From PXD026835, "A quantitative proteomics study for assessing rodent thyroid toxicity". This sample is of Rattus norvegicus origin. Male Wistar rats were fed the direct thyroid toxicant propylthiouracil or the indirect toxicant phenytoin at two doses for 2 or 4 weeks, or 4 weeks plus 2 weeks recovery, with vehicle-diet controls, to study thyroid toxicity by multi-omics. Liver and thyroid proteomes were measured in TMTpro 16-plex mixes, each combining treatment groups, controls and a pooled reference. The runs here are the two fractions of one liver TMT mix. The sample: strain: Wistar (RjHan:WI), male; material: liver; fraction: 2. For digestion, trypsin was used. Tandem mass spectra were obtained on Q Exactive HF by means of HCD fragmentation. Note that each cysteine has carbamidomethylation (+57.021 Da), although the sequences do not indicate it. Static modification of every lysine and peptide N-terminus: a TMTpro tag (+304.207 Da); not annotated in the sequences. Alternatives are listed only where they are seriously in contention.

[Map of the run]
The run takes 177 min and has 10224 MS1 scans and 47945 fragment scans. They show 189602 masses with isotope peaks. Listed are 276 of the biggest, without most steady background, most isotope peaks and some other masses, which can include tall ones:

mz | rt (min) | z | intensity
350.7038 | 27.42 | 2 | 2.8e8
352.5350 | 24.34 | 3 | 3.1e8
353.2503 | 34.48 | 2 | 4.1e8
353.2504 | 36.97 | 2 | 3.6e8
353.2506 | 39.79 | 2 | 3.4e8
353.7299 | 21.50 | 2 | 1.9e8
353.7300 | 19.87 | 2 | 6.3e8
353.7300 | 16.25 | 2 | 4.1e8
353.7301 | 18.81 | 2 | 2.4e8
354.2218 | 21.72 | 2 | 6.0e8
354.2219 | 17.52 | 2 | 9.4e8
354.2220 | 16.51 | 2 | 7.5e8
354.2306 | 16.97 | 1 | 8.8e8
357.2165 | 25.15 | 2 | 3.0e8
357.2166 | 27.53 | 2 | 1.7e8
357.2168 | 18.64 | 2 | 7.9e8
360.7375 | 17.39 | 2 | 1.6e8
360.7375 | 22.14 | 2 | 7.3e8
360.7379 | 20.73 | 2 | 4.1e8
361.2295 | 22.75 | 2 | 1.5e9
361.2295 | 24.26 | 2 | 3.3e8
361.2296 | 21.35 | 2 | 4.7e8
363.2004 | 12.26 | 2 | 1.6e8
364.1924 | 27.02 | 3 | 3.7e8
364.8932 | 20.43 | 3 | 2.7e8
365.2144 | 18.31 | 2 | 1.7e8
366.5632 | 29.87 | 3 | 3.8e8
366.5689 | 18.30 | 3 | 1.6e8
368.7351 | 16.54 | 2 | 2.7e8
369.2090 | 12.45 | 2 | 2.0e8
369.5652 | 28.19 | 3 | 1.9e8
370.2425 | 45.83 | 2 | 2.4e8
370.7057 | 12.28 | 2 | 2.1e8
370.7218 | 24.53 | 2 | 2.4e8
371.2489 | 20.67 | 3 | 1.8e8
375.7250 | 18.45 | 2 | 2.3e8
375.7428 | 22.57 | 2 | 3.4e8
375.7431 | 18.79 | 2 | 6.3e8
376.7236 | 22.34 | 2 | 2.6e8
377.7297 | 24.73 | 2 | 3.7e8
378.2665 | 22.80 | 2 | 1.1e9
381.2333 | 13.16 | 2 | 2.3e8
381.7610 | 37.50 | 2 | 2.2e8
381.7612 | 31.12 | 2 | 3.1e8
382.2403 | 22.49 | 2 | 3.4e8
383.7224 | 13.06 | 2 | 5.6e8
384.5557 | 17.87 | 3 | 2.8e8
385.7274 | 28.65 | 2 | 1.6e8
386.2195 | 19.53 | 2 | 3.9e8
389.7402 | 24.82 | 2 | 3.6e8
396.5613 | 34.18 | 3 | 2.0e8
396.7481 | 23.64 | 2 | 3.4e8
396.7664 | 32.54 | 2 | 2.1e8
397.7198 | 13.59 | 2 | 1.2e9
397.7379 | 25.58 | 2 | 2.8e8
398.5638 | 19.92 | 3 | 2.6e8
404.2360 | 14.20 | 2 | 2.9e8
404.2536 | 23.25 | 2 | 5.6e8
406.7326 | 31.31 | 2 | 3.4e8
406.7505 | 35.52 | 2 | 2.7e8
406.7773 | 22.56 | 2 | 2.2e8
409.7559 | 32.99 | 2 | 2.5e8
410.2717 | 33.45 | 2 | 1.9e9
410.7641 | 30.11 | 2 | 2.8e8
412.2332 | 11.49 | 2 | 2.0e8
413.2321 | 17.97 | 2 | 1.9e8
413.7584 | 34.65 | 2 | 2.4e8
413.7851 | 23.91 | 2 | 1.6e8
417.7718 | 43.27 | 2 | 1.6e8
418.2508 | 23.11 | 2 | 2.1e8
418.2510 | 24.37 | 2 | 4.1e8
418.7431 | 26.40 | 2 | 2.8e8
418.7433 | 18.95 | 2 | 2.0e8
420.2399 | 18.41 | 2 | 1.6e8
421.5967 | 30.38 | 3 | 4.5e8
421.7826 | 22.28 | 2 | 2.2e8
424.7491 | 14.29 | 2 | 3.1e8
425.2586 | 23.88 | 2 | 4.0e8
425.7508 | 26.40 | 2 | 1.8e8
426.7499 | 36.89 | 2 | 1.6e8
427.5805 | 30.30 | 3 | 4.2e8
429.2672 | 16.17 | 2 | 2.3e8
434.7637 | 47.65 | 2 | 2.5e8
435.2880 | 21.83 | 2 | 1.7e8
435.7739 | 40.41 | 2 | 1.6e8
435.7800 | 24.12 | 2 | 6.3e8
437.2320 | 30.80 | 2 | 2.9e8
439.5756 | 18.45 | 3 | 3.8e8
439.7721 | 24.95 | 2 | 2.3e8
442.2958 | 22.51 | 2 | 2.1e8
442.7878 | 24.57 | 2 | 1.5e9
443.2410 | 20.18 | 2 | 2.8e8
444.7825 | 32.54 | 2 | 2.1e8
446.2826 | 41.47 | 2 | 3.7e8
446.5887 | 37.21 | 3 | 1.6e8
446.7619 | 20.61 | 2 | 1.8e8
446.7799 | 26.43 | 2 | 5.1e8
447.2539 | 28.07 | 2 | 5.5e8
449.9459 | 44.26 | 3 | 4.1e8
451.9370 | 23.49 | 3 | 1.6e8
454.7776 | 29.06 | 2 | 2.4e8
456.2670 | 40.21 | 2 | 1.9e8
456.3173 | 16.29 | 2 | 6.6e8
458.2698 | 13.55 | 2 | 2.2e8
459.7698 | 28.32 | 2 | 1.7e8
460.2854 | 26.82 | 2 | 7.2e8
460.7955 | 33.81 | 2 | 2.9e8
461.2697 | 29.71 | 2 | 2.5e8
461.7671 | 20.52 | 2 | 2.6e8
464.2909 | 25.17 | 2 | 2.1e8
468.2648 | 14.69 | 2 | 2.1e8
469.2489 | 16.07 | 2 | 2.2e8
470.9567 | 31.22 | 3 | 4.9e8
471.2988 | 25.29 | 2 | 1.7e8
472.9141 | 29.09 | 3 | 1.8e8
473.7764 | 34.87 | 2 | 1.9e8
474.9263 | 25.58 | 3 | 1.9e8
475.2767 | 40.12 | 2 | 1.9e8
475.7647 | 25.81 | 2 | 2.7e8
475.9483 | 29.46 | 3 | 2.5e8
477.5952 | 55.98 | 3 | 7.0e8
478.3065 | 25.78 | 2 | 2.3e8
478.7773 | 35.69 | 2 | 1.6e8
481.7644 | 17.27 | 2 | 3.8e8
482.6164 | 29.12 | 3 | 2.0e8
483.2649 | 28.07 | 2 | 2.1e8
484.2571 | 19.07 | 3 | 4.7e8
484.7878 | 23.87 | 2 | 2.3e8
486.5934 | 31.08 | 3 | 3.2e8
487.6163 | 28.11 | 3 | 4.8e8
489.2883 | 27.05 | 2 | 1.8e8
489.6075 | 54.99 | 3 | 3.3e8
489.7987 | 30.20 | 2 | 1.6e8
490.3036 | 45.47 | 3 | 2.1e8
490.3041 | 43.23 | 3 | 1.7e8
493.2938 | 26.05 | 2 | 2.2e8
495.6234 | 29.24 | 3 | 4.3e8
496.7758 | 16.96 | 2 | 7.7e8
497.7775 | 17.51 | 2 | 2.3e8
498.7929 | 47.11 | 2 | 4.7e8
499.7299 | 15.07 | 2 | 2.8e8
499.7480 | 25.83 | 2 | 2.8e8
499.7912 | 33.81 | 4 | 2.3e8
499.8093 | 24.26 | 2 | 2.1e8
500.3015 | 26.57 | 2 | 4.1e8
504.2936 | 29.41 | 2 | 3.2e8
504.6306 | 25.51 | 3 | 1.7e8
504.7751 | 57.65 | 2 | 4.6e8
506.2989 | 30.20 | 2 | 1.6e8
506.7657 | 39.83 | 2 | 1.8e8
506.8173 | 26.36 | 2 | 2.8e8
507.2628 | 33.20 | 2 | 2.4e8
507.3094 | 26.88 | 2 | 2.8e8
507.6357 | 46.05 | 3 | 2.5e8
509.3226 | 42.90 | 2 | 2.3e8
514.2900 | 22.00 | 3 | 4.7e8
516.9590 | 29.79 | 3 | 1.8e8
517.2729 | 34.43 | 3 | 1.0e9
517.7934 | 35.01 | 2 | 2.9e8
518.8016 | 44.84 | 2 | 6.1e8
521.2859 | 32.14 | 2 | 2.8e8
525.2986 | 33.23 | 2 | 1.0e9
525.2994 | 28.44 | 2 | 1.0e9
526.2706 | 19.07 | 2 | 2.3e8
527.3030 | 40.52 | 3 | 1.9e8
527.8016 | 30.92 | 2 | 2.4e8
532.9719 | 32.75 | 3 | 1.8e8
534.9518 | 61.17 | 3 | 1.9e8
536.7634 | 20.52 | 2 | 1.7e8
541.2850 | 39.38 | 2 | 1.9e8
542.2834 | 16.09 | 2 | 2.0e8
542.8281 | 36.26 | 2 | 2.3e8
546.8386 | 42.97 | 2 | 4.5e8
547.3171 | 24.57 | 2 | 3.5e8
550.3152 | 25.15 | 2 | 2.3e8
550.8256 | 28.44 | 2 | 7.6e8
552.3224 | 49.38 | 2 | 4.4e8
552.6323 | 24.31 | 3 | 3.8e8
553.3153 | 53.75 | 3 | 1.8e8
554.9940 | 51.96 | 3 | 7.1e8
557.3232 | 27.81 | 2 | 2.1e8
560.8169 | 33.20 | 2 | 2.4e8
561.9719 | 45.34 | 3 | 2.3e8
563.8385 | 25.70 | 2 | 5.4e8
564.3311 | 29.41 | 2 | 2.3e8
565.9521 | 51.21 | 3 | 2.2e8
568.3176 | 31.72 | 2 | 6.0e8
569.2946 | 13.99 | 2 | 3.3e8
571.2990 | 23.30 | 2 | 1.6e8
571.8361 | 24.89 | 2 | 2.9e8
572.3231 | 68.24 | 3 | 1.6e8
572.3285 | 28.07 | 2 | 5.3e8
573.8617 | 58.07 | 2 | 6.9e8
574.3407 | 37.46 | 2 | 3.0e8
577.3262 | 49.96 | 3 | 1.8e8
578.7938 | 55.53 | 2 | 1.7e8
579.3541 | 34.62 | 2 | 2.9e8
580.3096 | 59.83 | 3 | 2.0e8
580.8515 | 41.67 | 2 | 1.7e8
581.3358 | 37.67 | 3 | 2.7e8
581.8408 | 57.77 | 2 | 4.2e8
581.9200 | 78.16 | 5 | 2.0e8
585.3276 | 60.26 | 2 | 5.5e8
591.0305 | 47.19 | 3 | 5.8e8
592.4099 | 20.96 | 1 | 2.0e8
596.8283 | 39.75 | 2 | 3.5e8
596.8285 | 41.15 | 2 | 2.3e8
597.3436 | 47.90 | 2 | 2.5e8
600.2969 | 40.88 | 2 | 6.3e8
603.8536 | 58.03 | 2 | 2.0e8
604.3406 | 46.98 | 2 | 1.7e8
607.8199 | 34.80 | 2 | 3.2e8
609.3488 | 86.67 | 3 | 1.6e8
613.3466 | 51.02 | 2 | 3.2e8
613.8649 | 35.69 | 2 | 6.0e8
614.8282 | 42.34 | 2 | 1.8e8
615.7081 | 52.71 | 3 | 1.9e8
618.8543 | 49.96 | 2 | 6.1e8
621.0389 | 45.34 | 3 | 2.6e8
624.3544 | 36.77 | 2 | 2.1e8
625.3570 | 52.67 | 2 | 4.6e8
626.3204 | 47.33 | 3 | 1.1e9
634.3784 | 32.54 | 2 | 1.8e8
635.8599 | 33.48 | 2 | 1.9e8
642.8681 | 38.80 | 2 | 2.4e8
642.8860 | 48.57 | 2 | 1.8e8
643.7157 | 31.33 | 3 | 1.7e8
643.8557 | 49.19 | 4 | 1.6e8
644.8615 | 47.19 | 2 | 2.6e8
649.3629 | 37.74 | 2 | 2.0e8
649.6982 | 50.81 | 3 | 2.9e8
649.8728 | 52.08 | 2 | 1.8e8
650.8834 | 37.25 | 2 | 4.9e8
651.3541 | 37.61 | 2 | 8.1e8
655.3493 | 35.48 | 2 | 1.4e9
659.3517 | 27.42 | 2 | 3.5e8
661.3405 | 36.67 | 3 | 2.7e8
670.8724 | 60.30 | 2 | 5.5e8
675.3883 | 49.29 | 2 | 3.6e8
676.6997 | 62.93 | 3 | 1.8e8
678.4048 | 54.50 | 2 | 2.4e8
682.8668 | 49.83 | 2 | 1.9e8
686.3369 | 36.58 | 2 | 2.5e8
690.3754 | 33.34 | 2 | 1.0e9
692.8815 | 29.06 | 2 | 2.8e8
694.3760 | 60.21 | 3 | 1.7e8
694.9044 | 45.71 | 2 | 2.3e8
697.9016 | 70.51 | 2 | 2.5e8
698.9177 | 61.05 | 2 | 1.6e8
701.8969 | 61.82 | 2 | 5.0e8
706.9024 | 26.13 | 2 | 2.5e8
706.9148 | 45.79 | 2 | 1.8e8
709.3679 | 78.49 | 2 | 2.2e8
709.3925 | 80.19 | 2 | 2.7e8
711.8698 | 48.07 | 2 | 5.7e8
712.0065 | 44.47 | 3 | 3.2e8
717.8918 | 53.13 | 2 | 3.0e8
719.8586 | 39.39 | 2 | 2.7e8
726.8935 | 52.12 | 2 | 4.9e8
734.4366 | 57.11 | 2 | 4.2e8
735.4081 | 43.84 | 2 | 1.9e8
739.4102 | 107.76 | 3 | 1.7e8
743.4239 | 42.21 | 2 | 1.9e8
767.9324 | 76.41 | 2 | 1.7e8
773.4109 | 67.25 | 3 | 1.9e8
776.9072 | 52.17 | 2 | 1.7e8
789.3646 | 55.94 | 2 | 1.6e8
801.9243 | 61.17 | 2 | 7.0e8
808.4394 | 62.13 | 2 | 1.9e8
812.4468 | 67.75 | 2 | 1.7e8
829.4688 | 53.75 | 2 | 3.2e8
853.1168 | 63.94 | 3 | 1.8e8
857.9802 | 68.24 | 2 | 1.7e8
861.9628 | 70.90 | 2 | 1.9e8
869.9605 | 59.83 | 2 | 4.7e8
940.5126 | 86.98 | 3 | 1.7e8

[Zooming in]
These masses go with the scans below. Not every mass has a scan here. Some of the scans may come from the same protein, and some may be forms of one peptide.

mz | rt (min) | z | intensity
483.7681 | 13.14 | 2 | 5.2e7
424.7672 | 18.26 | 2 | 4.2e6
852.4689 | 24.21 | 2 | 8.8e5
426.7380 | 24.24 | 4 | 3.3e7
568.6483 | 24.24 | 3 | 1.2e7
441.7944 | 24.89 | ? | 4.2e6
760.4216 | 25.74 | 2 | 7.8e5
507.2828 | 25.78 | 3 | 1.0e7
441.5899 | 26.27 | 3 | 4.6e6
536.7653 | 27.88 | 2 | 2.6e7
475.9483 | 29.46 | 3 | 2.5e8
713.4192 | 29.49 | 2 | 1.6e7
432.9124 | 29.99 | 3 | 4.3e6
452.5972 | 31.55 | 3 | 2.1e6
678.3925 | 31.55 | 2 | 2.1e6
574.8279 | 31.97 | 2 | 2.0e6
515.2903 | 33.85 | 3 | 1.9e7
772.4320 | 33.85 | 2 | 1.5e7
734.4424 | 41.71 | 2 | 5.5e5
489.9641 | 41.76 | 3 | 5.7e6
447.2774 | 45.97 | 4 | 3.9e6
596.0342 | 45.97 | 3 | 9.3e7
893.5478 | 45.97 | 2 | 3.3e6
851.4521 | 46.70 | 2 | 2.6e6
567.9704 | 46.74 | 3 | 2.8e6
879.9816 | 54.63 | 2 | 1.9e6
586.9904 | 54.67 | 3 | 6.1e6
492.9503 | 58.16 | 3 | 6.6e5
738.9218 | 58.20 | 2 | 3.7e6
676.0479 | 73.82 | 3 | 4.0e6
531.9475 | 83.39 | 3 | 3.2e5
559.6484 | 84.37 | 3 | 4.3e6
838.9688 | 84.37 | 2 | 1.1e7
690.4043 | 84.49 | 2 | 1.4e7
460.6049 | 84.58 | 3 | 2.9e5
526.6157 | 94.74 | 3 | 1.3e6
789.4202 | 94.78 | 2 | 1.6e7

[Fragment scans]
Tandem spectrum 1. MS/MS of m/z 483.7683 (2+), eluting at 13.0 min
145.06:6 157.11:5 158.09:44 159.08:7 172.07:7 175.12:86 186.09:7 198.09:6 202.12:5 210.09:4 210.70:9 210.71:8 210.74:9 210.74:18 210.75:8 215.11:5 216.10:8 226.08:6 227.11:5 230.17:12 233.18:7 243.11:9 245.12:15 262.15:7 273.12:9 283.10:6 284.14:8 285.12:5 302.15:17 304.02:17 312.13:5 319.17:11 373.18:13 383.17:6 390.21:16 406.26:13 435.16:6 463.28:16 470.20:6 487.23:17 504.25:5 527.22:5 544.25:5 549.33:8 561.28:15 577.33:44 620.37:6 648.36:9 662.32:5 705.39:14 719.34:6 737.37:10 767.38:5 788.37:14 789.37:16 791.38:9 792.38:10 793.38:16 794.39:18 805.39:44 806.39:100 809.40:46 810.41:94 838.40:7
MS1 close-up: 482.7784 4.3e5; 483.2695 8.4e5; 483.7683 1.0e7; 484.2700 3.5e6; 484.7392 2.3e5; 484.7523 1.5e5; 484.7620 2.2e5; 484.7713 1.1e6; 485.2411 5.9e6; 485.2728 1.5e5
Explained peaks:
m/z 175.12: y1
m/z 262.15: y2
m/z 319.17: y3
m/z 390.21: y4
m/z 504.25: y5
m/z 561.28: y6
m/z 406.26: b1
m/z 463.28: b2
m/z 577.33: b3
m/z 648.36: b4
m/z 705.39: b5
m/z 157.11: y1-H2O
m/z 158.09: y1-NH3
m/z 245.12: y2-NH3
m/z 302.15: y3-NH3
m/z 373.18: y4-NH3
m/z 487.23: y5-NH3
m/z 544.25: y6-NH3
m/z 549.33: a3
m/z 620.37: a4
m/z 198.09: internal AGS-H2O
m/z 216.10: internal AGS
m/z 243.11: internal GNA
Candidates, best first:
1. TGNAGSR [almost certain]
Protein: Superoxide dismutase [Cu-Zn] (Sod1, P07632)

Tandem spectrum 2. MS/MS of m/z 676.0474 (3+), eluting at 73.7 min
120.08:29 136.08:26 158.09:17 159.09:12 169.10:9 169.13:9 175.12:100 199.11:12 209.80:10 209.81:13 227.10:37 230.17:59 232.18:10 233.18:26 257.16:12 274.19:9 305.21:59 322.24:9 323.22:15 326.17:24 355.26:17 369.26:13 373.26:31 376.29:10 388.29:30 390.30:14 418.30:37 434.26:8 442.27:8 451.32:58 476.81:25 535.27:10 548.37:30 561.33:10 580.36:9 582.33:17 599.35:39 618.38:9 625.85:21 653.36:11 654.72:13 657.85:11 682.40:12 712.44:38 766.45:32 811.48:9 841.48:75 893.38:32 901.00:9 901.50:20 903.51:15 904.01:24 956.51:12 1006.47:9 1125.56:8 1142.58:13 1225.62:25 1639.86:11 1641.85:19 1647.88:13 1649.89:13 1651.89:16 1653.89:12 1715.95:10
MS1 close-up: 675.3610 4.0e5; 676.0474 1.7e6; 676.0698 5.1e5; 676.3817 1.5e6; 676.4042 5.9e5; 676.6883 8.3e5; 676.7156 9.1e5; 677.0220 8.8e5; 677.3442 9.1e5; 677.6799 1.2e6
Explained peaks:
m/z 175.12: y1
m/z 274.19: y2
m/z 373.26: y3
m/z 599.35: y5
m/z 712.44: y6
m/z 841.48: y7
m/z 956.51: y8
m/z 1142.58: y9
m/z 369.26: b1^2
m/z 657.85: b5^2
m/z 1653.89: b8
m/z 158.09: y1-NH3
m/z 257.16: y2-NH3
m/z 582.33: y5-NH3
m/z 1125.56: y9-NH3
m/z 1225.62: y10-CH4SO
m/z 654.72: precursor-CH4SO^3
m/z 326.17: internal PEV
m/z 159.09: imm(W)
m/z 305.21: cleaved tag
Candidates, best first:
1. KM[Oxidation]WDELPEVVR [almost certain]
Protein: D-beta-hydroxybutyrate dehydrogenase, mitochondrial (Bdh1, P29147)

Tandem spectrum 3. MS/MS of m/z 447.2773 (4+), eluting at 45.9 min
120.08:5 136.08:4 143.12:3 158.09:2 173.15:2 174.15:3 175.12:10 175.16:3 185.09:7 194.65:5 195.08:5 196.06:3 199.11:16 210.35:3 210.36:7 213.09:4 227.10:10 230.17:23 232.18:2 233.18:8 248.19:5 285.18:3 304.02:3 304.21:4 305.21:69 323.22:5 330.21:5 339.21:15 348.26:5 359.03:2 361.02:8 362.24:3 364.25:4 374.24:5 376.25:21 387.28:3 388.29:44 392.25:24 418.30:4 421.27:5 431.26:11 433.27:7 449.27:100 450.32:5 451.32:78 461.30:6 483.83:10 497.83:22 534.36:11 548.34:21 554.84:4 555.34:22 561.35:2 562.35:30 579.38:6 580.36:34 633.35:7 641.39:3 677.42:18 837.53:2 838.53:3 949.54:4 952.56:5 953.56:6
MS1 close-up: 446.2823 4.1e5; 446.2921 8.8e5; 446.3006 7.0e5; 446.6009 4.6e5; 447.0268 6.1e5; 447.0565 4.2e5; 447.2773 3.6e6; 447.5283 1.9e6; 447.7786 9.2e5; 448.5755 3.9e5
Explained peaks:
m/z 451.32: y1
m/z 580.36: y2
m/z 677.42: y3
m/z 339.21: y3^2
m/z 392.25: b1
m/z 449.27: b2
m/z 562.35: b3
m/z 497.83: b4^2
m/z 555.34: b5^2
m/z 330.21: y3-H2O^2
m/z 431.26: b2-H2O
m/z 364.25: a1
m/z 421.27: a2
m/z 534.36: a3
m/z 185.09: internal DP-CO
m/z 199.11: internal PE-CO
m/z 213.09: internal DP
m/z 227.10: internal PE
m/z 548.34: internal KD
m/z 305.21: cleaved tag
Candidates, best first:
1. SGLKDPEK [almost certain]
Protein: D-beta-hydroxybutyrate dehydrogenase, mitochondrial (Bdh1, P29147)

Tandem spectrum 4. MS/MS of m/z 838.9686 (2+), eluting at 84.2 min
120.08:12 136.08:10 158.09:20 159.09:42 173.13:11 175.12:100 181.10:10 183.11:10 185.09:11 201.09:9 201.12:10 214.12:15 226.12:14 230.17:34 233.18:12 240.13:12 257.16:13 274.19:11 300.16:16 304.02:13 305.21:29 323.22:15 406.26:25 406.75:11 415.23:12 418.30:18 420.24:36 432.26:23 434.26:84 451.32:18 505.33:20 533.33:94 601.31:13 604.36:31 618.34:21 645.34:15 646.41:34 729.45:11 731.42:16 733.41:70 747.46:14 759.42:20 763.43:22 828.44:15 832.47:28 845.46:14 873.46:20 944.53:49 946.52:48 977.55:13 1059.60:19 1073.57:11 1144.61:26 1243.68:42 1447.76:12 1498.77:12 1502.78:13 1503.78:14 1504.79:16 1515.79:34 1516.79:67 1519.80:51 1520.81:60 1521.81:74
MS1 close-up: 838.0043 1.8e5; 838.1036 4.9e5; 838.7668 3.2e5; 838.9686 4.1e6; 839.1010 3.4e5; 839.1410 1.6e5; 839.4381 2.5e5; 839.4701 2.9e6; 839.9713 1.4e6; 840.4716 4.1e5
Explained peaks:
m/z 175.12: y1
m/z 274.19: y2
m/z 432.26: y4
m/z 618.34: y5
m/z 731.42: y6
m/z 845.46: y7
m/z 944.53: y8
m/z 1073.57: y9
m/z 1144.61: y10
m/z 1243.68: y11
m/z 434.26: b1
m/z 533.33: b2
m/z 604.36: b3
m/z 733.41: b4
m/z 832.47: b5
m/z 946.52: b6
m/z 1059.60: b7
m/z 158.09: y1-NH3
m/z 257.16: y2-NH3
m/z 415.23: y4-NH3
m/z 601.31: y5-NH3
m/z 828.44: y7-NH3
m/z 406.26: a1
m/z 505.33: a2
m/z 173.13: internal TV-CO
m/z 183.11: internal TV-H2O
m/z 201.09: internal AE
m/z 201.12: internal TV
m/z 214.12: internal VN
m/z 300.16: internal VAE
m/z 159.09: imm(W)
m/z 305.21: cleaved tag
Candidates, best first:
1. EVAEVNLWGTVR [almost certain]
Protein: D-beta-hydroxybutyrate dehydrogenase, mitochondrial (Bdh1, P29147)

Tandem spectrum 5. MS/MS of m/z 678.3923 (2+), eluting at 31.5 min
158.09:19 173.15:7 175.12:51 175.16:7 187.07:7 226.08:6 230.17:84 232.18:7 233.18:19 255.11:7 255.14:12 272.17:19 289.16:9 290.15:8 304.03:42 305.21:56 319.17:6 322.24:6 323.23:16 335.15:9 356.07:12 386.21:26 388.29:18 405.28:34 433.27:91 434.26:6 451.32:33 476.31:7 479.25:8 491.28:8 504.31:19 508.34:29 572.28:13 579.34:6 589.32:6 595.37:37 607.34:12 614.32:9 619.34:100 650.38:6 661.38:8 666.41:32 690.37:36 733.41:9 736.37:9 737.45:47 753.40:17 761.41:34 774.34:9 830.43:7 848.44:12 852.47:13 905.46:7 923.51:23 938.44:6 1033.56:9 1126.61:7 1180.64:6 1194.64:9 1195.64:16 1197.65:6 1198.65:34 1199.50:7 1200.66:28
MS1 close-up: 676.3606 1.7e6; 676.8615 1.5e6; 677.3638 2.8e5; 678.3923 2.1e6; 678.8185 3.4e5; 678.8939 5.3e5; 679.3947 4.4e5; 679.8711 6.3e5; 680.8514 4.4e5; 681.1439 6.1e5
Explained peaks:
m/z 451.32: y1
m/z 508.34: y2
m/z 595.37: y3
m/z 666.41: y4
m/z 737.45: y5
m/z 852.47: y6
m/z 923.51: y7
m/z 433.27: b1
m/z 504.31: b2
m/z 619.34: b3
m/z 690.37: b4
m/z 761.41: b5
m/z 848.44: b6
m/z 905.46: b7
m/z 830.43: b6-H2O
m/z 405.28: a1
m/z 476.31: a2
m/z 733.41: a5
m/z 187.07: internal AD
m/z 305.21: cleaved tag
Candidates, best first:
1. QADAASGK [almost certain]
Protein: D-beta-hydroxybutyrate dehydrogenase, mitochondrial (Bdh1, P29147)

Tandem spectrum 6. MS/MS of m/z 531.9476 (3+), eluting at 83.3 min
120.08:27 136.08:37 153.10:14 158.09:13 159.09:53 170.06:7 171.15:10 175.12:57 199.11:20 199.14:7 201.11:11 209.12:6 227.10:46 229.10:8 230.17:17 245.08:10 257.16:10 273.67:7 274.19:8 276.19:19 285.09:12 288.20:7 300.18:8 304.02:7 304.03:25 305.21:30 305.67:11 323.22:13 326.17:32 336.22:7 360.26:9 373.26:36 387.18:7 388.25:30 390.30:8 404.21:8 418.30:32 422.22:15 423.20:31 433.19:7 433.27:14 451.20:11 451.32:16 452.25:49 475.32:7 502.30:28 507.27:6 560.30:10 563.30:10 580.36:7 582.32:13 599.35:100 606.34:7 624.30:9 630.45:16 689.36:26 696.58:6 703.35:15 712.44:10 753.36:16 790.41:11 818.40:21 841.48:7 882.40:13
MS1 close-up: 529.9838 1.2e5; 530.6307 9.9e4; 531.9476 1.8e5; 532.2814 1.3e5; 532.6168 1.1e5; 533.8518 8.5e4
Compared with scan 2, the neutral mass is about 432.30 Da lighter. The peaks in common include scan 2's y1, y2, y3, y5, y6 and y7.
Explained peaks:
m/z 175.12: y1
m/z 274.19: y2
m/z 373.26: y3
m/z 502.30: y4
m/z 599.35: y5
m/z 300.18: y5^2
m/z 712.44: y6
m/z 841.48: y7
m/z 452.25: b1
m/z 753.36: b3
m/z 882.40: b4
m/z 158.09: y1-NH3
m/z 257.16: y2-NH3
m/z 582.32: y5-NH3
m/z 689.36: b3-CH4SO
m/z 818.40: b4-CH4SO
m/z 326.17: internal PEV
m/z 159.09: imm(W)
m/z 305.21: cleaved tag
Candidates, best first:
1. M[Oxidation]WDELPEVVR [almost certain]
Protein: D-beta-hydroxybutyrate dehydrogenase, mitochondrial (Bdh1, P29147)

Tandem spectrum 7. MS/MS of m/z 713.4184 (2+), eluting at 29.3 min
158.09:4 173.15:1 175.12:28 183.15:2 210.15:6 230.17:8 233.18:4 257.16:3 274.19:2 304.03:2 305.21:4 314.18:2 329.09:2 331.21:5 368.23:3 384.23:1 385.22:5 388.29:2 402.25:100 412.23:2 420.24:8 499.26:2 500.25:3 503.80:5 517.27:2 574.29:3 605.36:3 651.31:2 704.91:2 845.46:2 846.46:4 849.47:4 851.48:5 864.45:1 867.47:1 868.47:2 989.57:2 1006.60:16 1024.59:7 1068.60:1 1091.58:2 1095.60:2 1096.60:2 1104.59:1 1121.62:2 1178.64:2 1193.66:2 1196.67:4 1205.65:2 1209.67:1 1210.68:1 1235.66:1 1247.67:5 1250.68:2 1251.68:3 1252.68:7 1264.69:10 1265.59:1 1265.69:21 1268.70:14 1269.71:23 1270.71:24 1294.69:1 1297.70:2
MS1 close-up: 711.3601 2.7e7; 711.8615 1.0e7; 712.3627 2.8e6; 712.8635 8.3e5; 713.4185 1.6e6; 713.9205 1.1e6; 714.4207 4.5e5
Explained peaks:
m/z 175.12: y1
m/z 274.19: y2
m/z 331.21: y3
m/z 402.25: y4
m/z 517.27: y5
m/z 574.29: y6
m/z 1006.60: y7
m/z 503.80: y7^2
m/z 420.24: b1
m/z 1024.59: b4
m/z 158.09: y1-NH3
m/z 257.16: y2-NH3
m/z 314.18: y3-NH3
m/z 384.23: y4-H2O
m/z 385.22: y4-NH3
m/z 499.26: y5-H2O
m/z 500.25: y5-NH3
m/z 989.57: y7-NH3
m/z 704.91: precursor-NH3^2
m/z 605.36: internal KGD
m/z 305.21: cleaved tag
Candidates, best first:
1. DKGDAGVR [almost certain]
Protein: D-beta-hydroxybutyrate dehydrogenase, mitochondrial (Bdh1, P29147)

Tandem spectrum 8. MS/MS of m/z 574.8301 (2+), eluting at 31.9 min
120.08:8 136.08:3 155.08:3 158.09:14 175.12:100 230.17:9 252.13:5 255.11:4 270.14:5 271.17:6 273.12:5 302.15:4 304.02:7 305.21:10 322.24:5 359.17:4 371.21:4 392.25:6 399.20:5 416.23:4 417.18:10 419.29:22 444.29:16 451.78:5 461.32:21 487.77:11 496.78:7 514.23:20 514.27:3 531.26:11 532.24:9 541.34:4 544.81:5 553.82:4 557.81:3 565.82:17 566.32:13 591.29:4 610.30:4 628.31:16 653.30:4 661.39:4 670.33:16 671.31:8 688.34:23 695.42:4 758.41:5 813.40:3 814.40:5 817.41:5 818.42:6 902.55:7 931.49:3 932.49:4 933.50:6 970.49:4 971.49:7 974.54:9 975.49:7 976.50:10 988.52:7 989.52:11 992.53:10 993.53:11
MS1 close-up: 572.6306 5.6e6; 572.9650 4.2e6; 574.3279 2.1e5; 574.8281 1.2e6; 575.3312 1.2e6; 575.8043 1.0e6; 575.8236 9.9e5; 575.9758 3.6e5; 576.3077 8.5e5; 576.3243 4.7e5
Explained peaks:
m/z 175.12: y1
m/z 591.29: y5
m/z 688.34: y6
m/z 461.32: b1
m/z 974.54: b6
m/z 487.77: b6^2
m/z 158.09: y1-NH3
m/z 273.12: y2-NH3
m/z 670.33: y6-H2O
m/z 671.31: y6-NH3
m/z 541.34: b2-NH3
m/z 695.42: b4-NH3
m/z 565.82: precursor-H2O^2
m/z 566.32: precursor-NH3^2
m/z 155.08: internal PG
m/z 252.13: internal PPG
m/z 302.15: internal PGF
m/z 399.20: internal PPGF
m/z 417.18: internal PGFD
m/z 514.23: internal PPGFD
m/z 120.08: imm(F)
m/z 305.21: cleaved tag
Candidates, best first:
1. RPPGFDR [more likely than not]
Protein: Dolichyl-diphosphooligosaccharide--protein glycosyltransferase subunit STT3A (Stt3a, A0A8I6AND0), if the peptide is right

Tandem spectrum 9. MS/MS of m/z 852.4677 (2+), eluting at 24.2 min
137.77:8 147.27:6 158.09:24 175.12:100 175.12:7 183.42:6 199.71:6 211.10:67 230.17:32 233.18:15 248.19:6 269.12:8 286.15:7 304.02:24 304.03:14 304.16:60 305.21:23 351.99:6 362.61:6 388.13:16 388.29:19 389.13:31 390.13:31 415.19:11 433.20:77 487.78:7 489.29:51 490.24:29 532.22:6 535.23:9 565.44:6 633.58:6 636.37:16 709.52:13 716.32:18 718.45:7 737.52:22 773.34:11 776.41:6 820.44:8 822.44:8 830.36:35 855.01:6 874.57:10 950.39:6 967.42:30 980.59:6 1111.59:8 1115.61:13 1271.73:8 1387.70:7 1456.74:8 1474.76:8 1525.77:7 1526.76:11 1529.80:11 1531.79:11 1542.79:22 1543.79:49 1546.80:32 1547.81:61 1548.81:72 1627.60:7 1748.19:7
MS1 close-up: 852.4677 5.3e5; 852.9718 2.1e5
Explained peaks:
m/z 175.12: y1
m/z 304.16: y2
m/z 433.20: y3
m/z 716.32: y6
m/z 773.34: y7
m/z 830.36: y8
m/z 967.42: y9
m/z 737.52: b1
m/z 874.57: b2
m/z 1271.73: b7
m/z 636.37: b7^2
m/z 158.09: y1-NH3
m/z 286.15: y2-H2O
m/z 415.19: y3-H2O
m/z 950.39: y9-NH3
m/z 709.52: a1
m/z 305.21: cleaved tag
Candidates, best first:
1. KHGGPADEER [almost certain]
Protein: Superoxide dismutase [Cu-Zn] (Sod1, P07632)

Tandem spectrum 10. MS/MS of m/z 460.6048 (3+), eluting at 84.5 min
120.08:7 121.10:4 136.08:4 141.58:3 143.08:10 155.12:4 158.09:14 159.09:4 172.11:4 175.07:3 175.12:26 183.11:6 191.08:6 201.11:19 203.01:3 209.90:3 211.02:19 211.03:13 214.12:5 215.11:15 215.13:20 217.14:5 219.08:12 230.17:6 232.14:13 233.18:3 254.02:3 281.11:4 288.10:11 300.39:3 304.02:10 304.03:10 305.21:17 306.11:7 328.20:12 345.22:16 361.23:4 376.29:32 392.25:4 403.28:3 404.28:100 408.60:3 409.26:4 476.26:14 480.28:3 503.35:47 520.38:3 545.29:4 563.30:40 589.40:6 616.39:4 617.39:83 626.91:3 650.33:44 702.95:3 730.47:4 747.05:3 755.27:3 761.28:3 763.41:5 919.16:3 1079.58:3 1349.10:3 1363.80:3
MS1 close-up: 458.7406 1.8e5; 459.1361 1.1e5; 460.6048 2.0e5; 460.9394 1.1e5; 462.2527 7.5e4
Explained peaks:
m/z 175.12: y1
m/z 232.14: y2
m/z 345.22: y3
m/z 476.26: y4
m/z 563.30: y5
m/z 650.33: y6
m/z 763.41: y7
m/z 404.28: b1
m/z 503.35: b2
m/z 617.39: b3
m/z 730.47: b4
m/z 158.09: y1-NH3
m/z 215.11: y2-NH3
m/z 328.20: y3-NH3
m/z 545.29: y5-H2O
m/z 376.29: a1
m/z 589.40: a3
m/z 175.07: internal SS
m/z 191.08: internal SM-CO
m/z 214.12: internal VN
m/z 219.08: internal SM
m/z 288.10: internal SSM-H2O
m/z 306.11: internal SSM
m/z 305.21: cleaved tag
Candidates, best first:
1. VVNISSMLGR [almost certain]
Protein: D-beta-hydroxybutyrate dehydrogenase, mitochondrial (Bdh1, P29147)

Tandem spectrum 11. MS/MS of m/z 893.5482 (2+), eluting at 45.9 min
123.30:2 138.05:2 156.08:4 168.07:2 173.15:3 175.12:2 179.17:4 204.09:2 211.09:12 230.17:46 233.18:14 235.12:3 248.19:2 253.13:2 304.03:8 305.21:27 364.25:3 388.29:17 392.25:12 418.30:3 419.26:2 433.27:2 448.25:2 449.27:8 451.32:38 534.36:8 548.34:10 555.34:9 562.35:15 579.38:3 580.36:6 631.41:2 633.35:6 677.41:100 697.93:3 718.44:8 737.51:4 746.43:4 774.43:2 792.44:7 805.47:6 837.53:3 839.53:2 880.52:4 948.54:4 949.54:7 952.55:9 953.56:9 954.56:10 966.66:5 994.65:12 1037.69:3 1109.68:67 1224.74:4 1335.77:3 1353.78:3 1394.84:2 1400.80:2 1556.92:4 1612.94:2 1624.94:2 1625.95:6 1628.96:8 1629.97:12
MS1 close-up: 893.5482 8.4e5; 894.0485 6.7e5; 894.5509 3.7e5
Same neutral mass as scan 3, in a different charge state and at about the same time. Recurring here: that scan's b1, b2, b3, b5^2, y1, y2 and y3.
Explained peaks:
m/z 451.32: y1
m/z 580.36: y2
m/z 677.41: y3
m/z 792.44: y4
m/z 1224.74: y5
m/z 1394.84: y7
m/z 697.93: y7^2
m/z 392.25: b1
m/z 449.27: b2
m/z 562.35: b3
m/z 994.65: b4
m/z 1109.68: b5
m/z 555.34: b5^2
m/z 1335.77: b7
m/z 774.43: y4-H2O
m/z 364.25: a1
m/z 534.36: a3
m/z 966.66: a4
m/z 548.34: internal KD
m/z 718.44: internal GLKD
m/z 305.21: cleaved tag
Candidates, best first:
1. SGLKDPEK [almost certain]
Protein: D-beta-hydroxybutyrate dehydrogenase, mitochondrial (Bdh1, P29147)

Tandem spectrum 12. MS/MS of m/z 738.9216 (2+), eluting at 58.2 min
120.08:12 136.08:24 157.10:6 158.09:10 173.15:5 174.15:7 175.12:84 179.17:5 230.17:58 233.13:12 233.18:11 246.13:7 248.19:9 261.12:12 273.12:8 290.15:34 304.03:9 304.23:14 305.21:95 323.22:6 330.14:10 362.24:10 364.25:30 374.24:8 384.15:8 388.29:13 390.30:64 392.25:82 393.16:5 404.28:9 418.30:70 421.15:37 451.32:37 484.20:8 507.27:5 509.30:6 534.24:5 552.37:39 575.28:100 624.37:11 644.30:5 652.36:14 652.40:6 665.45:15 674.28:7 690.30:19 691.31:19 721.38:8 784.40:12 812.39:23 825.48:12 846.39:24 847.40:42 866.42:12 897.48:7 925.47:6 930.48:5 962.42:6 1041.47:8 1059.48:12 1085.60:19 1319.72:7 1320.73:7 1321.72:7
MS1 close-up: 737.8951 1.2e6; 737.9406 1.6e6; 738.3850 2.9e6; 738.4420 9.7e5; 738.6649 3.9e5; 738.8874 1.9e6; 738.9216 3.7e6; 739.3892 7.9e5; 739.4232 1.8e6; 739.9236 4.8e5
Explained peaks:
m/z 451.32: y1
m/z 552.37: y2
m/z 665.45: y3
m/z 825.48: y4
m/z 1085.60: y6
m/z 392.25: b1
m/z 652.36: b3
m/z 812.39: b4
m/z 925.47: b5
m/z 364.25: a1
m/z 624.37: a3
m/z 784.40: a4
m/z 897.48: a5
m/z 421.15: internal PYC
m/z 534.24: internal PYCI
m/z 136.08: imm(Y)
m/z 305.21: cleaved tag
Candidates, best first:
1. SPYCITK [almost certain]
Protein: D-beta-hydroxybutyrate dehydrogenase, mitochondrial (Bdh1, P29147)

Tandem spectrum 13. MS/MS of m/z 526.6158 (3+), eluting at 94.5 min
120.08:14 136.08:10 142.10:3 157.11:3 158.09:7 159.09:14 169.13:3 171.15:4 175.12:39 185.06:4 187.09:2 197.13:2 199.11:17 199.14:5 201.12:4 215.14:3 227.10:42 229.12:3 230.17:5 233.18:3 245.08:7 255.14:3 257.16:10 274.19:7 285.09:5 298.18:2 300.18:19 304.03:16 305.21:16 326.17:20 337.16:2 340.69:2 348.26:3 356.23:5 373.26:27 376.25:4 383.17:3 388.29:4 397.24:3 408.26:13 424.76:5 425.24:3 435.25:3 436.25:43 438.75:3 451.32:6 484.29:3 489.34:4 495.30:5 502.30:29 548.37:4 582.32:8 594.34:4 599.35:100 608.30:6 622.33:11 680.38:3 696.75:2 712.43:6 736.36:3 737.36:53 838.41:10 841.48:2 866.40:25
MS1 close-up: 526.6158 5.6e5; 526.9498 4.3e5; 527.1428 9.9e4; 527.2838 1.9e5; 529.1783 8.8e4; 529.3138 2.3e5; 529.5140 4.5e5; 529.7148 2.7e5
Compared with scan 6, this peptide measures about 16.00 Da lighter. Shared peaks include that scan's y1, y2, y3, y4, y5, y5^2, y6 and y7. Shifted by that mass: that scan's b1 to 436.25, b3 to 737.36, b4 to 866.40.
Explained peaks:
m/z 175.12: y1
m/z 274.19: y2
m/z 373.26: y3
m/z 502.30: y4
m/z 599.35: y5
m/z 300.18: y5^2
m/z 712.43: y6
m/z 841.48: y7
m/z 436.25: b1
m/z 622.33: b2
m/z 737.36: b3
m/z 866.40: b4
m/z 157.11: y1-H2O
m/z 158.09: y1-NH3
m/z 257.16: y2-NH3
m/z 356.23: y3-NH3
m/z 484.29: y4-H2O
m/z 582.32: y5-NH3
m/z 408.26: a1
m/z 594.34: a2
m/z 838.41: a4
m/z 171.15: internal VV-CO
m/z 199.11: internal PE-CO
m/z 199.14: internal VV
m/z 201.12: internal EV-CO
m/z 227.10: internal PE
m/z 229.12: internal EV
m/z 245.08: internal DE
m/z 326.17: internal PEV
m/z 425.24: internal PEVV
m/z 159.09: imm(W)
m/z 305.21: cleaved tag
Candidates, best first:
1. MWDELPEVVR [almost certain]
Protein: D-beta-hydroxybutyrate dehydrogenase, mitochondrial (Bdh1, P29147)

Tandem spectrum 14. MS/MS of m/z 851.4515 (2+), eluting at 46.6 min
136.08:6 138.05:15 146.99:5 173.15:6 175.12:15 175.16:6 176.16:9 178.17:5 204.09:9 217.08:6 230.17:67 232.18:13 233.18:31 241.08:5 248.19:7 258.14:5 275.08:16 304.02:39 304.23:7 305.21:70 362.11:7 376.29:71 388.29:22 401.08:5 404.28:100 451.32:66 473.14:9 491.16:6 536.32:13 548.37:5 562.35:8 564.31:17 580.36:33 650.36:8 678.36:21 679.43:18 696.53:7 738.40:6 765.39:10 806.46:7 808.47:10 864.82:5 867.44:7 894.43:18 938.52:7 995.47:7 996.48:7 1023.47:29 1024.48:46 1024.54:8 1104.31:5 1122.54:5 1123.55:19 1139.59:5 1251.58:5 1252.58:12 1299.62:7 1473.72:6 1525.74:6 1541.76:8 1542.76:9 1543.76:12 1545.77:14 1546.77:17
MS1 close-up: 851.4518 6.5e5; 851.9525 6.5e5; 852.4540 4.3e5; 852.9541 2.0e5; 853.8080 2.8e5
Explained peaks:
m/z 451.32: y1
m/z 580.36: y2
m/z 679.43: y3
m/z 808.47: y4
m/z 1024.54: y6
m/z 404.28: b1
m/z 564.31: b2
m/z 678.36: b3
m/z 765.39: b4
m/z 894.43: b5
m/z 1023.47: b6
m/z 1122.54: b7
m/z 1251.58: b8
m/z 562.35: y2-H2O
m/z 376.29: a1
m/z 536.32: a2
m/z 650.36: a3
m/z 995.47: a6
m/z 217.08: internal SE
m/z 275.08: internal CN
m/z 362.11: internal CNS
m/z 491.16: internal CNSE
m/z 305.21: cleaved tag
m/z 996.48: a6 iso1
Candidates, best first:
1. VCNSEEVEK [almost certain]
Protein: D-beta-hydroxybutyrate dehydrogenase, mitochondrial (Bdh1, P29147)

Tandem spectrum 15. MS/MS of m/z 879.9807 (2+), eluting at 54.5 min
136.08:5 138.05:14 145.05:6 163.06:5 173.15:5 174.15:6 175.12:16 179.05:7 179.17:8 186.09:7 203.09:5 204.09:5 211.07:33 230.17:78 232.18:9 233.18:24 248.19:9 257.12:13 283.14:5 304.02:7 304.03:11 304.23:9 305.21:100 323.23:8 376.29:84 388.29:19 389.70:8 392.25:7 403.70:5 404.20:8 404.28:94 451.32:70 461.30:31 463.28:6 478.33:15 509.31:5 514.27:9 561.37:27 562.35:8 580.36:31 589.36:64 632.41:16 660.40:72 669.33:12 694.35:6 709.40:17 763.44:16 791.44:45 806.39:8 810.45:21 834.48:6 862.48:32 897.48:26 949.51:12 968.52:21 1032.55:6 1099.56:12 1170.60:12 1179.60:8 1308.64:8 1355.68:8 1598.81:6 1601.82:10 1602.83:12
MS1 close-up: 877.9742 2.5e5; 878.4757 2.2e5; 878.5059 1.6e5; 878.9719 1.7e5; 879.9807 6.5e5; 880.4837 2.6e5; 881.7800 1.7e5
Explained peaks:
m/z 451.32: y1
m/z 580.36: y2
m/z 709.40: y3
m/z 810.45: y4
m/z 897.48: y5
m/z 968.52: y6
m/z 1099.56: y7
m/z 1170.60: y8
m/z 1355.68: y10
m/z 404.28: b1
m/z 461.30: b2
m/z 589.36: b3
m/z 660.40: b4
m/z 791.44: b5
m/z 862.48: b6
m/z 949.51: b7
m/z 1179.60: b9
m/z 1308.64: b10
m/z 562.35: y2-H2O
m/z 669.33: y10-H2O^2
m/z 1032.55: b8-H2O
m/z 376.29: a1
m/z 561.37: a3
m/z 632.41: a4
m/z 763.44: a5
m/z 834.48: a6
m/z 186.09: internal GQ
m/z 203.09: internal AM
m/z 257.12: internal GQA
m/z 305.21: cleaved tag
Candidates, best first:
1. VGQAMASTEEK [almost certain]
Protein: Dolichyl-diphosphooligosaccharide--protein glycosyltransferase subunit STT3A (Stt3a, A0A8I6AND0)

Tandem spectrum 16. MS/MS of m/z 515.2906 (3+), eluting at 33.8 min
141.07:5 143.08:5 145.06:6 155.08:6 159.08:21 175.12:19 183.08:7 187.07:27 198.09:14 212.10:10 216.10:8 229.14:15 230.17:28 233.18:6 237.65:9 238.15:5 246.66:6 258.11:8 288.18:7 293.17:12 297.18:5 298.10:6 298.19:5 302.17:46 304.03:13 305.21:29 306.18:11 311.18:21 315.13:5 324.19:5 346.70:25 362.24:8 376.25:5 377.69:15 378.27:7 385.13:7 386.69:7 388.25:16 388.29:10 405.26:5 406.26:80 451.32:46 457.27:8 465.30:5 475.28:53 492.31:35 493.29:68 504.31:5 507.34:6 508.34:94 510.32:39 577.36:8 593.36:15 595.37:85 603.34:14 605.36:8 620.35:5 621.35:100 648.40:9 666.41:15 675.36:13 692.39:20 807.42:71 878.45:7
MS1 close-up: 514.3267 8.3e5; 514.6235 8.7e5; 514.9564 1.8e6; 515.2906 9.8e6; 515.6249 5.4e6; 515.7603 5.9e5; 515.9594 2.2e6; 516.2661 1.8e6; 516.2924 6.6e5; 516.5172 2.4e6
Compared with scan 5, this peptide measures about 188.08 Da heavier. Recurring here: scan 5's y1, y2, y3 and y4. Moved by the same mass: scan 5's b1 to 621.35 (b3 here), b2 to 692.39 (b4 here), b3 to 807.42 (b5 here), b4 to 878.45 (b6 here).
Explained peaks:
m/z 451.32: y1
m/z 508.34: y2
m/z 595.37: y3
m/z 298.19: y3^2
m/z 666.41: y4
m/z 406.26: b1
m/z 493.29: b2
m/z 621.35: b3
m/z 692.39: b4
m/z 807.42: b5
m/z 878.45: b6
m/z 577.36: y3-H2O
m/z 648.40: y4-H2O
m/z 475.28: b2-H2O
m/z 603.34: b3-H2O
m/z 675.36: b4-NH3
m/z 378.27: a1
m/z 465.30: a2
m/z 593.36: a3
m/z 141.07: internal AS-H2O
m/z 143.08: internal AA
m/z 145.06: internal SG
m/z 159.08: internal AS
m/z 187.07: internal AD
m/z 198.09: internal SQ-H2O
m/z 216.10: internal SQ
m/z 258.11: internal ADA
m/z 315.13: internal QAD
m/z 305.21: cleaved tag
Candidates, best first:
1. TSQADAASGK [almost certain]
Protein: D-beta-hydroxybutyrate dehydrogenase, mitochondrial (Bdh1, P29147)

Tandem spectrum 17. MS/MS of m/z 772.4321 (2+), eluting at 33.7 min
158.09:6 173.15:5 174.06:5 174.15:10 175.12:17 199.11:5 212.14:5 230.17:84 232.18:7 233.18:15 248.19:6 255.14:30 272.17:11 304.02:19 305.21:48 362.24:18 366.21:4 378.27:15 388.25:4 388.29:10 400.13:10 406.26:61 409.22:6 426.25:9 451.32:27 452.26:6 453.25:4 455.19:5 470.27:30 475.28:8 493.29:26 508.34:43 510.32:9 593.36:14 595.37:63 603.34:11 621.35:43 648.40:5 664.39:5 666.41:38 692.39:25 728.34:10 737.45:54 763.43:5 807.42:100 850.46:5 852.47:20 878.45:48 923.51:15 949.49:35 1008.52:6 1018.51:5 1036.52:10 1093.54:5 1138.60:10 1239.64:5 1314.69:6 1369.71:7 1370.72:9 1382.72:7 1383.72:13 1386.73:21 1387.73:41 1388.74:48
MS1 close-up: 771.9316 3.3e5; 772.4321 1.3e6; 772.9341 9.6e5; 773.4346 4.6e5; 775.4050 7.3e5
The same neutral mass as scan 16, at another charge and at about the same time. The peaks in common include scan 16's b3, b4, b5, b6, y1, y2, y3 and y4.
Explained peaks:
m/z 451.32: y1
m/z 508.34: y2
m/z 595.37: y3
m/z 666.41: y4
m/z 737.45: y5
m/z 852.47: y6
m/z 923.51: y7
m/z 1138.60: y9
m/z 406.26: b1
m/z 493.29: b2
m/z 621.35: b3
m/z 692.39: b4
m/z 807.42: b5
m/z 878.45: b6
m/z 949.49: b7
m/z 1036.52: b8
m/z 1093.54: b9
m/z 648.40: y4-H2O
m/z 475.28: b2-H2O
m/z 603.34: b3-H2O
m/z 1018.51: b8-H2O
m/z 378.27: a1
m/z 593.36: a3
m/z 664.39: a4
m/z 850.46: a6
m/z 1008.52: a8
m/z 763.43: precursor-H2O^2
m/z 305.21: cleaved tag
Candidates, best first:
1. TSQADAASGK [almost certain]
Protein: D-beta-hydroxybutyrate dehydrogenase, mitochondrial (Bdh1, P29147)

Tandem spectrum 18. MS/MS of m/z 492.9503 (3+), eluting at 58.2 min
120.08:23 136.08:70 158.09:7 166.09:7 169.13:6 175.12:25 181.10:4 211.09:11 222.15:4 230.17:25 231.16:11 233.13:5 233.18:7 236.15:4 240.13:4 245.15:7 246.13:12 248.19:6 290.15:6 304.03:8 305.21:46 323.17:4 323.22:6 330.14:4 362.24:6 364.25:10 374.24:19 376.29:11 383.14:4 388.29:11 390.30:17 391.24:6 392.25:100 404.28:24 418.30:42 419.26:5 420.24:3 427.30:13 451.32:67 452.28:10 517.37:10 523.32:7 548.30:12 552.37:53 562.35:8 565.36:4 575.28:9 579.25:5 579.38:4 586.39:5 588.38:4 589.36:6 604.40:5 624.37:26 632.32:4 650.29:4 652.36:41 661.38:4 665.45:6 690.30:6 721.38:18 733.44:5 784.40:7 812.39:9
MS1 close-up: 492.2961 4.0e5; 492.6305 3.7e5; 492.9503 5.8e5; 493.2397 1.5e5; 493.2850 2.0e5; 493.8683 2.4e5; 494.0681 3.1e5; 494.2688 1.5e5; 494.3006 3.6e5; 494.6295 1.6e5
The same neutral mass as scan 12, in a different charge state and at about the same time. Recurring here: that scan's b1, b3, b4, y1, y2 and y3.
Explained peaks:
m/z 451.32: y1
m/z 552.37: y2
m/z 665.45: y3
m/z 392.25: b1
m/z 652.36: b3
m/z 812.39: b4
m/z 364.25: a1
m/z 624.37: a3
m/z 784.40: a4
m/z 136.08: imm(Y)
m/z 305.21: cleaved tag
Candidates, best first:
1. SPYCITK [almost certain]
Protein: D-beta-hydroxybutyrate dehydrogenase, mitochondrial (Bdh1, P29147)

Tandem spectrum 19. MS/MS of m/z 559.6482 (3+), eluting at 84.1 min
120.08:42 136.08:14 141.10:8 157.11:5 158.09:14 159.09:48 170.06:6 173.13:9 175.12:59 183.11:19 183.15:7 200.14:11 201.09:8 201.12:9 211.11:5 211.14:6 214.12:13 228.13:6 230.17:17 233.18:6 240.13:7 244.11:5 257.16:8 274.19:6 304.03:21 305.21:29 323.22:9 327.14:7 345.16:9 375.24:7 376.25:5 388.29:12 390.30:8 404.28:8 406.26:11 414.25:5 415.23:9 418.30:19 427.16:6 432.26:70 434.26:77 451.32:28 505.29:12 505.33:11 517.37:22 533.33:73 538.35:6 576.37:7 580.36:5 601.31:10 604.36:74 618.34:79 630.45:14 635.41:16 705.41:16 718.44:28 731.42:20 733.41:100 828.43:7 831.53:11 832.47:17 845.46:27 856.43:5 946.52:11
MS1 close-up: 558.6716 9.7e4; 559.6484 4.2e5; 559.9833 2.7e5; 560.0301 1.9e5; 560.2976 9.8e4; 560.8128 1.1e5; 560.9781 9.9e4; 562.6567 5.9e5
The same neutral mass as scan 4, at another charge and at about the same time. The peaks in common include scan 4's b5, b6, y1, y2, y4, y5, y6 and y7.
Explained peaks:
m/z 175.12: y1
m/z 274.19: y2
m/z 375.24: y3
m/z 432.26: y4
m/z 618.34: y5
m/z 731.42: y6
m/z 845.46: y7
m/z 434.26: b1
m/z 533.33: b2
m/z 604.36: b3
m/z 733.41: b4
m/z 832.47: b5
m/z 946.52: b6
m/z 157.11: y1-H2O
m/z 158.09: y1-NH3
m/z 257.16: y2-NH3
m/z 414.25: y4-H2O
m/z 415.23: y4-NH3
m/z 601.31: y5-NH3
m/z 828.43: y7-NH3
m/z 406.26: a1
m/z 505.33: a2
m/z 576.37: a3
m/z 705.41: a4
m/z 173.13: internal TV-CO
m/z 183.11: internal TV-H2O
m/z 200.14: internal NL-CO
m/z 201.09: internal AE
m/z 201.12: internal TV
m/z 214.12: internal VN
m/z 228.13: internal NL
m/z 244.11: internal WG
m/z 327.14: internal WGT-H2O
m/z 345.16: internal WGT
m/z 159.09: imm(W)
m/z 305.21: cleaved tag
Candidates, best first:
1. EVAEVNLWGTVR [almost certain]
Protein: D-beta-hydroxybutyrate dehydrogenase, mitochondrial (Bdh1, P29147)

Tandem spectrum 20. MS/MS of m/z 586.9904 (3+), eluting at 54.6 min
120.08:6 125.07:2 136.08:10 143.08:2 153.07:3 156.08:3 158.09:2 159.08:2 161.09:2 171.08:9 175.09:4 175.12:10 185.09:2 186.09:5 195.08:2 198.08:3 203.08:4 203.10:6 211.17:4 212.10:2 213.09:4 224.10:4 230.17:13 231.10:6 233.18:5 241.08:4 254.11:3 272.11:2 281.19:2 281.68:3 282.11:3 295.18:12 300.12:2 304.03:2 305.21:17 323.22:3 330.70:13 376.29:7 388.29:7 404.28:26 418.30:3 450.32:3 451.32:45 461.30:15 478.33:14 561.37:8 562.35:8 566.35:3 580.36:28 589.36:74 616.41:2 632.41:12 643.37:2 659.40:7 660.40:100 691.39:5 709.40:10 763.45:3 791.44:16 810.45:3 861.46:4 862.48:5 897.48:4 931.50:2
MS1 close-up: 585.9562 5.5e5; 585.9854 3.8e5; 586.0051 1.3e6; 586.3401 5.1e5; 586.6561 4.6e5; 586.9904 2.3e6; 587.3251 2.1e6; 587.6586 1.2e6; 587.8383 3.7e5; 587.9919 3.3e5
Same neutral mass as scan 15, in a different charge state and at about the same time. The peaks in common include that scan's b4, b5, b6, y1, y2, y3, y4 and y5.
Explained peaks:
m/z 451.32: y1
m/z 580.36: y2
m/z 709.40: y3
m/z 810.45: y4
m/z 897.48: y5
m/z 404.28: b1
m/z 461.30: b2
m/z 589.36: b3
m/z 660.40: b4
m/z 791.44: b5
m/z 862.48: b6
m/z 562.35: y2-H2O
m/z 281.68: y2-H2O^2
m/z 691.39: y3-H2O
m/z 643.37: b4-NH3
m/z 931.50: b7-H2O
m/z 376.29: a1
m/z 561.37: a3
m/z 632.41: a4
m/z 763.45: a5
m/z 158.09: internal GQ-CO
m/z 159.08: internal AS
m/z 175.09: internal AM-CO
m/z 186.09: internal GQ
m/z 203.08: internal AM
m/z 203.10: internal TE-CO
m/z 213.09: internal TE-H2O
m/z 231.10: internal TE
m/z 305.21: cleaved tag
Candidates, best first:
1. VGQAMASTEEK [almost certain]
Protein: Dolichyl-diphosphooligosaccharide--protein glycosyltransferase subunit STT3A (Stt3a, A0A8I6AND0)

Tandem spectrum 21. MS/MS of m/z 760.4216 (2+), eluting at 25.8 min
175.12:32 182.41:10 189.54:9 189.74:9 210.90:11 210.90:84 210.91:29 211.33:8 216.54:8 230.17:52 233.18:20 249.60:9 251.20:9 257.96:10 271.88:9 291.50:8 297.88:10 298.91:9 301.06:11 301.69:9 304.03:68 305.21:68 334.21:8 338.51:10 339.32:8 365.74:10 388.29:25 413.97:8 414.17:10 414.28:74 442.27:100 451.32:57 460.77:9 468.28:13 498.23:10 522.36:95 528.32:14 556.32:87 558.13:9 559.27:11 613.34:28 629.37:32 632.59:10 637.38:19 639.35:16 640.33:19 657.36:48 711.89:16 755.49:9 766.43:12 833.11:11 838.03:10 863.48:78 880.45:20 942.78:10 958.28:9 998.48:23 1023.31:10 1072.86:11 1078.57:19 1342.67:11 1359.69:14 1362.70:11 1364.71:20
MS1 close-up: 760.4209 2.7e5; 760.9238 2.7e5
Explained peaks:
m/z 451.32: y1
m/z 522.36: y2
m/z 637.38: y3
m/z 766.43: y4
m/z 863.48: y5
m/z 1078.57: y7
m/z 442.27: b1
m/z 556.32: b2
m/z 657.36: b3
m/z 998.48: b6
m/z 639.35: b3-H2O
m/z 414.28: a1
m/z 528.32: a2
m/z 629.37: a3
m/z 305.21: cleaved tag
Candidates, best first:
1. HNTPEDAK [almost certain]
Protein: Dolichyl-diphosphooligosaccharide--protein glycosyltransferase subunit STT3A (Stt3a, A0A8I6AND0)

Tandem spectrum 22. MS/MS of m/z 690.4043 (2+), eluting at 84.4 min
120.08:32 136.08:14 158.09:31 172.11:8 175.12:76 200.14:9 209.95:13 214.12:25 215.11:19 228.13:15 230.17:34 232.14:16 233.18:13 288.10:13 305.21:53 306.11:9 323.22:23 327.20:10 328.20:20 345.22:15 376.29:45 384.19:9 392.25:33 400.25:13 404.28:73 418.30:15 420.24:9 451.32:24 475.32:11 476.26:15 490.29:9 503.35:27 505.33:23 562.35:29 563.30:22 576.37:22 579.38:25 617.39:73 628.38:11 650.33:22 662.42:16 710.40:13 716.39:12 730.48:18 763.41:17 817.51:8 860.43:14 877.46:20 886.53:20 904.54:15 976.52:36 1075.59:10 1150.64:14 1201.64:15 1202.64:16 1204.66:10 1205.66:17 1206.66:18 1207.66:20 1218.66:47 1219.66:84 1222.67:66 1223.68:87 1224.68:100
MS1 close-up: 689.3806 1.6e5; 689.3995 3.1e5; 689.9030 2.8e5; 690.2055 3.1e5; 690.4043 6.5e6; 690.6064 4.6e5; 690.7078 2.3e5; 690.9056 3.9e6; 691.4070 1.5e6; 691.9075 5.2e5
The same neutral mass as scan 10, in a different charge state and at about the same time. Recurring here: that scan's b4, y1, y2, y3, y4, y5, y6 and y7.
Explained peaks:
m/z 175.12: y1
m/z 232.14: y2
m/z 345.22: y3
m/z 476.26: y4
m/z 563.30: y5
m/z 650.33: y6
m/z 763.41: y7
m/z 877.46: y8
m/z 976.52: y9
m/z 404.28: b1
m/z 503.35: b2
m/z 617.39: b3
m/z 730.48: b4
m/z 817.51: b5
m/z 904.54: b6
m/z 158.09: y1-NH3
m/z 215.11: y2-NH3
m/z 328.20: y3-NH3
m/z 860.43: y8-NH3
m/z 886.53: b6-H2O
m/z 376.29: a1
m/z 288.10: internal SSM-H2O
m/z 306.11: internal SSM
m/z 327.20: internal VNI
m/z 305.21: cleaved tag
Candidates, best first:
1. VVNISSMLGR [almost certain]
Protein: D-beta-hydroxybutyrate dehydrogenase, mitochondrial (Bdh1, P29147)

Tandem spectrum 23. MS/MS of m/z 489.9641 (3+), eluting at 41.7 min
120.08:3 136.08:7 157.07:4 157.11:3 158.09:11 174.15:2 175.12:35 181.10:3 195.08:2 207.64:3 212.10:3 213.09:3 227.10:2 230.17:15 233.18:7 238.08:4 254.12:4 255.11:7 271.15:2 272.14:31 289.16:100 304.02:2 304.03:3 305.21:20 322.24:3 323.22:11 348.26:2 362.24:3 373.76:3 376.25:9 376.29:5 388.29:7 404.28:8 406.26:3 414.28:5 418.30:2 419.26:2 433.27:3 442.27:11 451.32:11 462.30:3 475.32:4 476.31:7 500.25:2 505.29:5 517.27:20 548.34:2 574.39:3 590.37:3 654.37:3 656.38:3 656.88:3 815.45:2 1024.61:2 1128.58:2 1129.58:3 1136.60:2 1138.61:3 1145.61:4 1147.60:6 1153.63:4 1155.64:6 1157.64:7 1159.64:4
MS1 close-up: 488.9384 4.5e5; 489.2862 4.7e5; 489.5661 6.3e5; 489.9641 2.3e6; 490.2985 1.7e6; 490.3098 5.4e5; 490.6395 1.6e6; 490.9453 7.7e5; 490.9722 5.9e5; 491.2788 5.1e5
Explained peaks:
m/z 175.12: y1
m/z 289.16: y2
m/z 517.27: y4
m/z 404.28: b1
m/z 476.31: b3^2
m/z 590.37: b5^2
m/z 157.11: y1-H2O
m/z 158.09: y1-NH3
m/z 271.15: y2-H2O
m/z 272.14: y2-NH3
m/z 500.25: y4-NH3
m/z 376.29: a1
m/z 548.34: internal KD
m/z 305.21: cleaved tag
Candidates, best first:
1. VKDLDNR [highly likely]
Protein: Dolichyl-diphosphooligosaccharide--protein glycosyltransferase subunit STT3A (Stt3a, A0A8I6AND0)

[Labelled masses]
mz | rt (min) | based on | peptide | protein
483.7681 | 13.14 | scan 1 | TGNAGSR | Sod1
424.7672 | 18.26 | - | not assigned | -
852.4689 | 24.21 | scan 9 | KHGGPADEER | Sod1
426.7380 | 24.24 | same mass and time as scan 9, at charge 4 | KHGGPADEER | Sod1
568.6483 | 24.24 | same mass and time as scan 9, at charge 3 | KHGGPADEER | Sod1
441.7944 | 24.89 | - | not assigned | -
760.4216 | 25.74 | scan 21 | HNTPEDAK | Stt3a
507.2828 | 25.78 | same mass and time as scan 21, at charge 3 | HNTPEDAK | Stt3a
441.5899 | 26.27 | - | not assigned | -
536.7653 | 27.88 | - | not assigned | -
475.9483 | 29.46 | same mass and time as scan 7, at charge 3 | DKGDAGVR | Bdh1
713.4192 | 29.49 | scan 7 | DKGDAGVR | Bdh1
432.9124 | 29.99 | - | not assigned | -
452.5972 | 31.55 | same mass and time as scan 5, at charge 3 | QADAASGK | Bdh1
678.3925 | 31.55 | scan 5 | QADAASGK | Bdh1
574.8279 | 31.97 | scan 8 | RPPGFDR (uncertain) | Stt3a, if the peptide is right
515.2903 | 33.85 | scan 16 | TSQADAASGK | Bdh1
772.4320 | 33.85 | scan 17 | TSQADAASGK | Bdh1
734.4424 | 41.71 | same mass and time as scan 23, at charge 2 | VKDLDNR | Stt3a
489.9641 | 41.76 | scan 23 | VKDLDNR | Stt3a
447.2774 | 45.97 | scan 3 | SGLKDPEK | Bdh1
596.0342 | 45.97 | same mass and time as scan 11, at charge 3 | SGLKDPEK | Bdh1
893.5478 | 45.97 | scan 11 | SGLKDPEK | Bdh1
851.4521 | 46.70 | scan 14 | VCNSEEVEK | Bdh1
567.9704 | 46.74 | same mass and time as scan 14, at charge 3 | VCNSEEVEK | Bdh1
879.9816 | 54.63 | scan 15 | VGQAMASTEEK | Stt3a
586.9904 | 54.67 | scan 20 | VGQAMASTEEK | Stt3a
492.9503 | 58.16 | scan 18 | SPYCITK | Bdh1
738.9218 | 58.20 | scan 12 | SPYCITK | Bdh1
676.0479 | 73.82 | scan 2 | KM[Oxidation]WDELPEVVR | Bdh1
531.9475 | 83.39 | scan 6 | M[Oxidation]WDELPEVVR | Bdh1
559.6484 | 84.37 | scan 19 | EVAEVNLWGTVR | Bdh1
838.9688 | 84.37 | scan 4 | EVAEVNLWGTVR | Bdh1
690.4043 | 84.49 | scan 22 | VVNISSMLGR | Bdh1
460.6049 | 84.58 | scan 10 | VVNISSMLGR | Bdh1
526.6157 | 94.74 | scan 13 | MWDELPEVVR | Bdh1
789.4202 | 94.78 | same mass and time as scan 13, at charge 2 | MWDELPEVVR | Bdh1

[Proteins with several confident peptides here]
- Scans 1 and 9: 2 peptides of Superoxide dismutase [Cu-Zn] (Sod1, P07632). These scans cover residues 71-80 and 138-144 of its 154 residues.
- Scans 2, 3, 4, 5, 6, 7, 10, 11, 12, 13, 14, 16, 17, 18, 19 and 22: 10 peptides of D-beta-hydroxybutyrate dehydrogenase, mitochondrial (Bdh1, P29147). These scans cover residues 47-56, 90-97, 114-122, 129-136, 163-174, 190-199, 206-212 and 259-269 of its 343 residues.
- Scans 15, 20, 21 and 23: 3 peptides of Dolichyl-diphosphooligosaccharide--protein glycosyltransferase subunit STT3A (Stt3a, A0A8I6AND0). These scans cover residues 562-569, 603-613 and 742-748 of its 753 residues. Scan 8 may belong here too.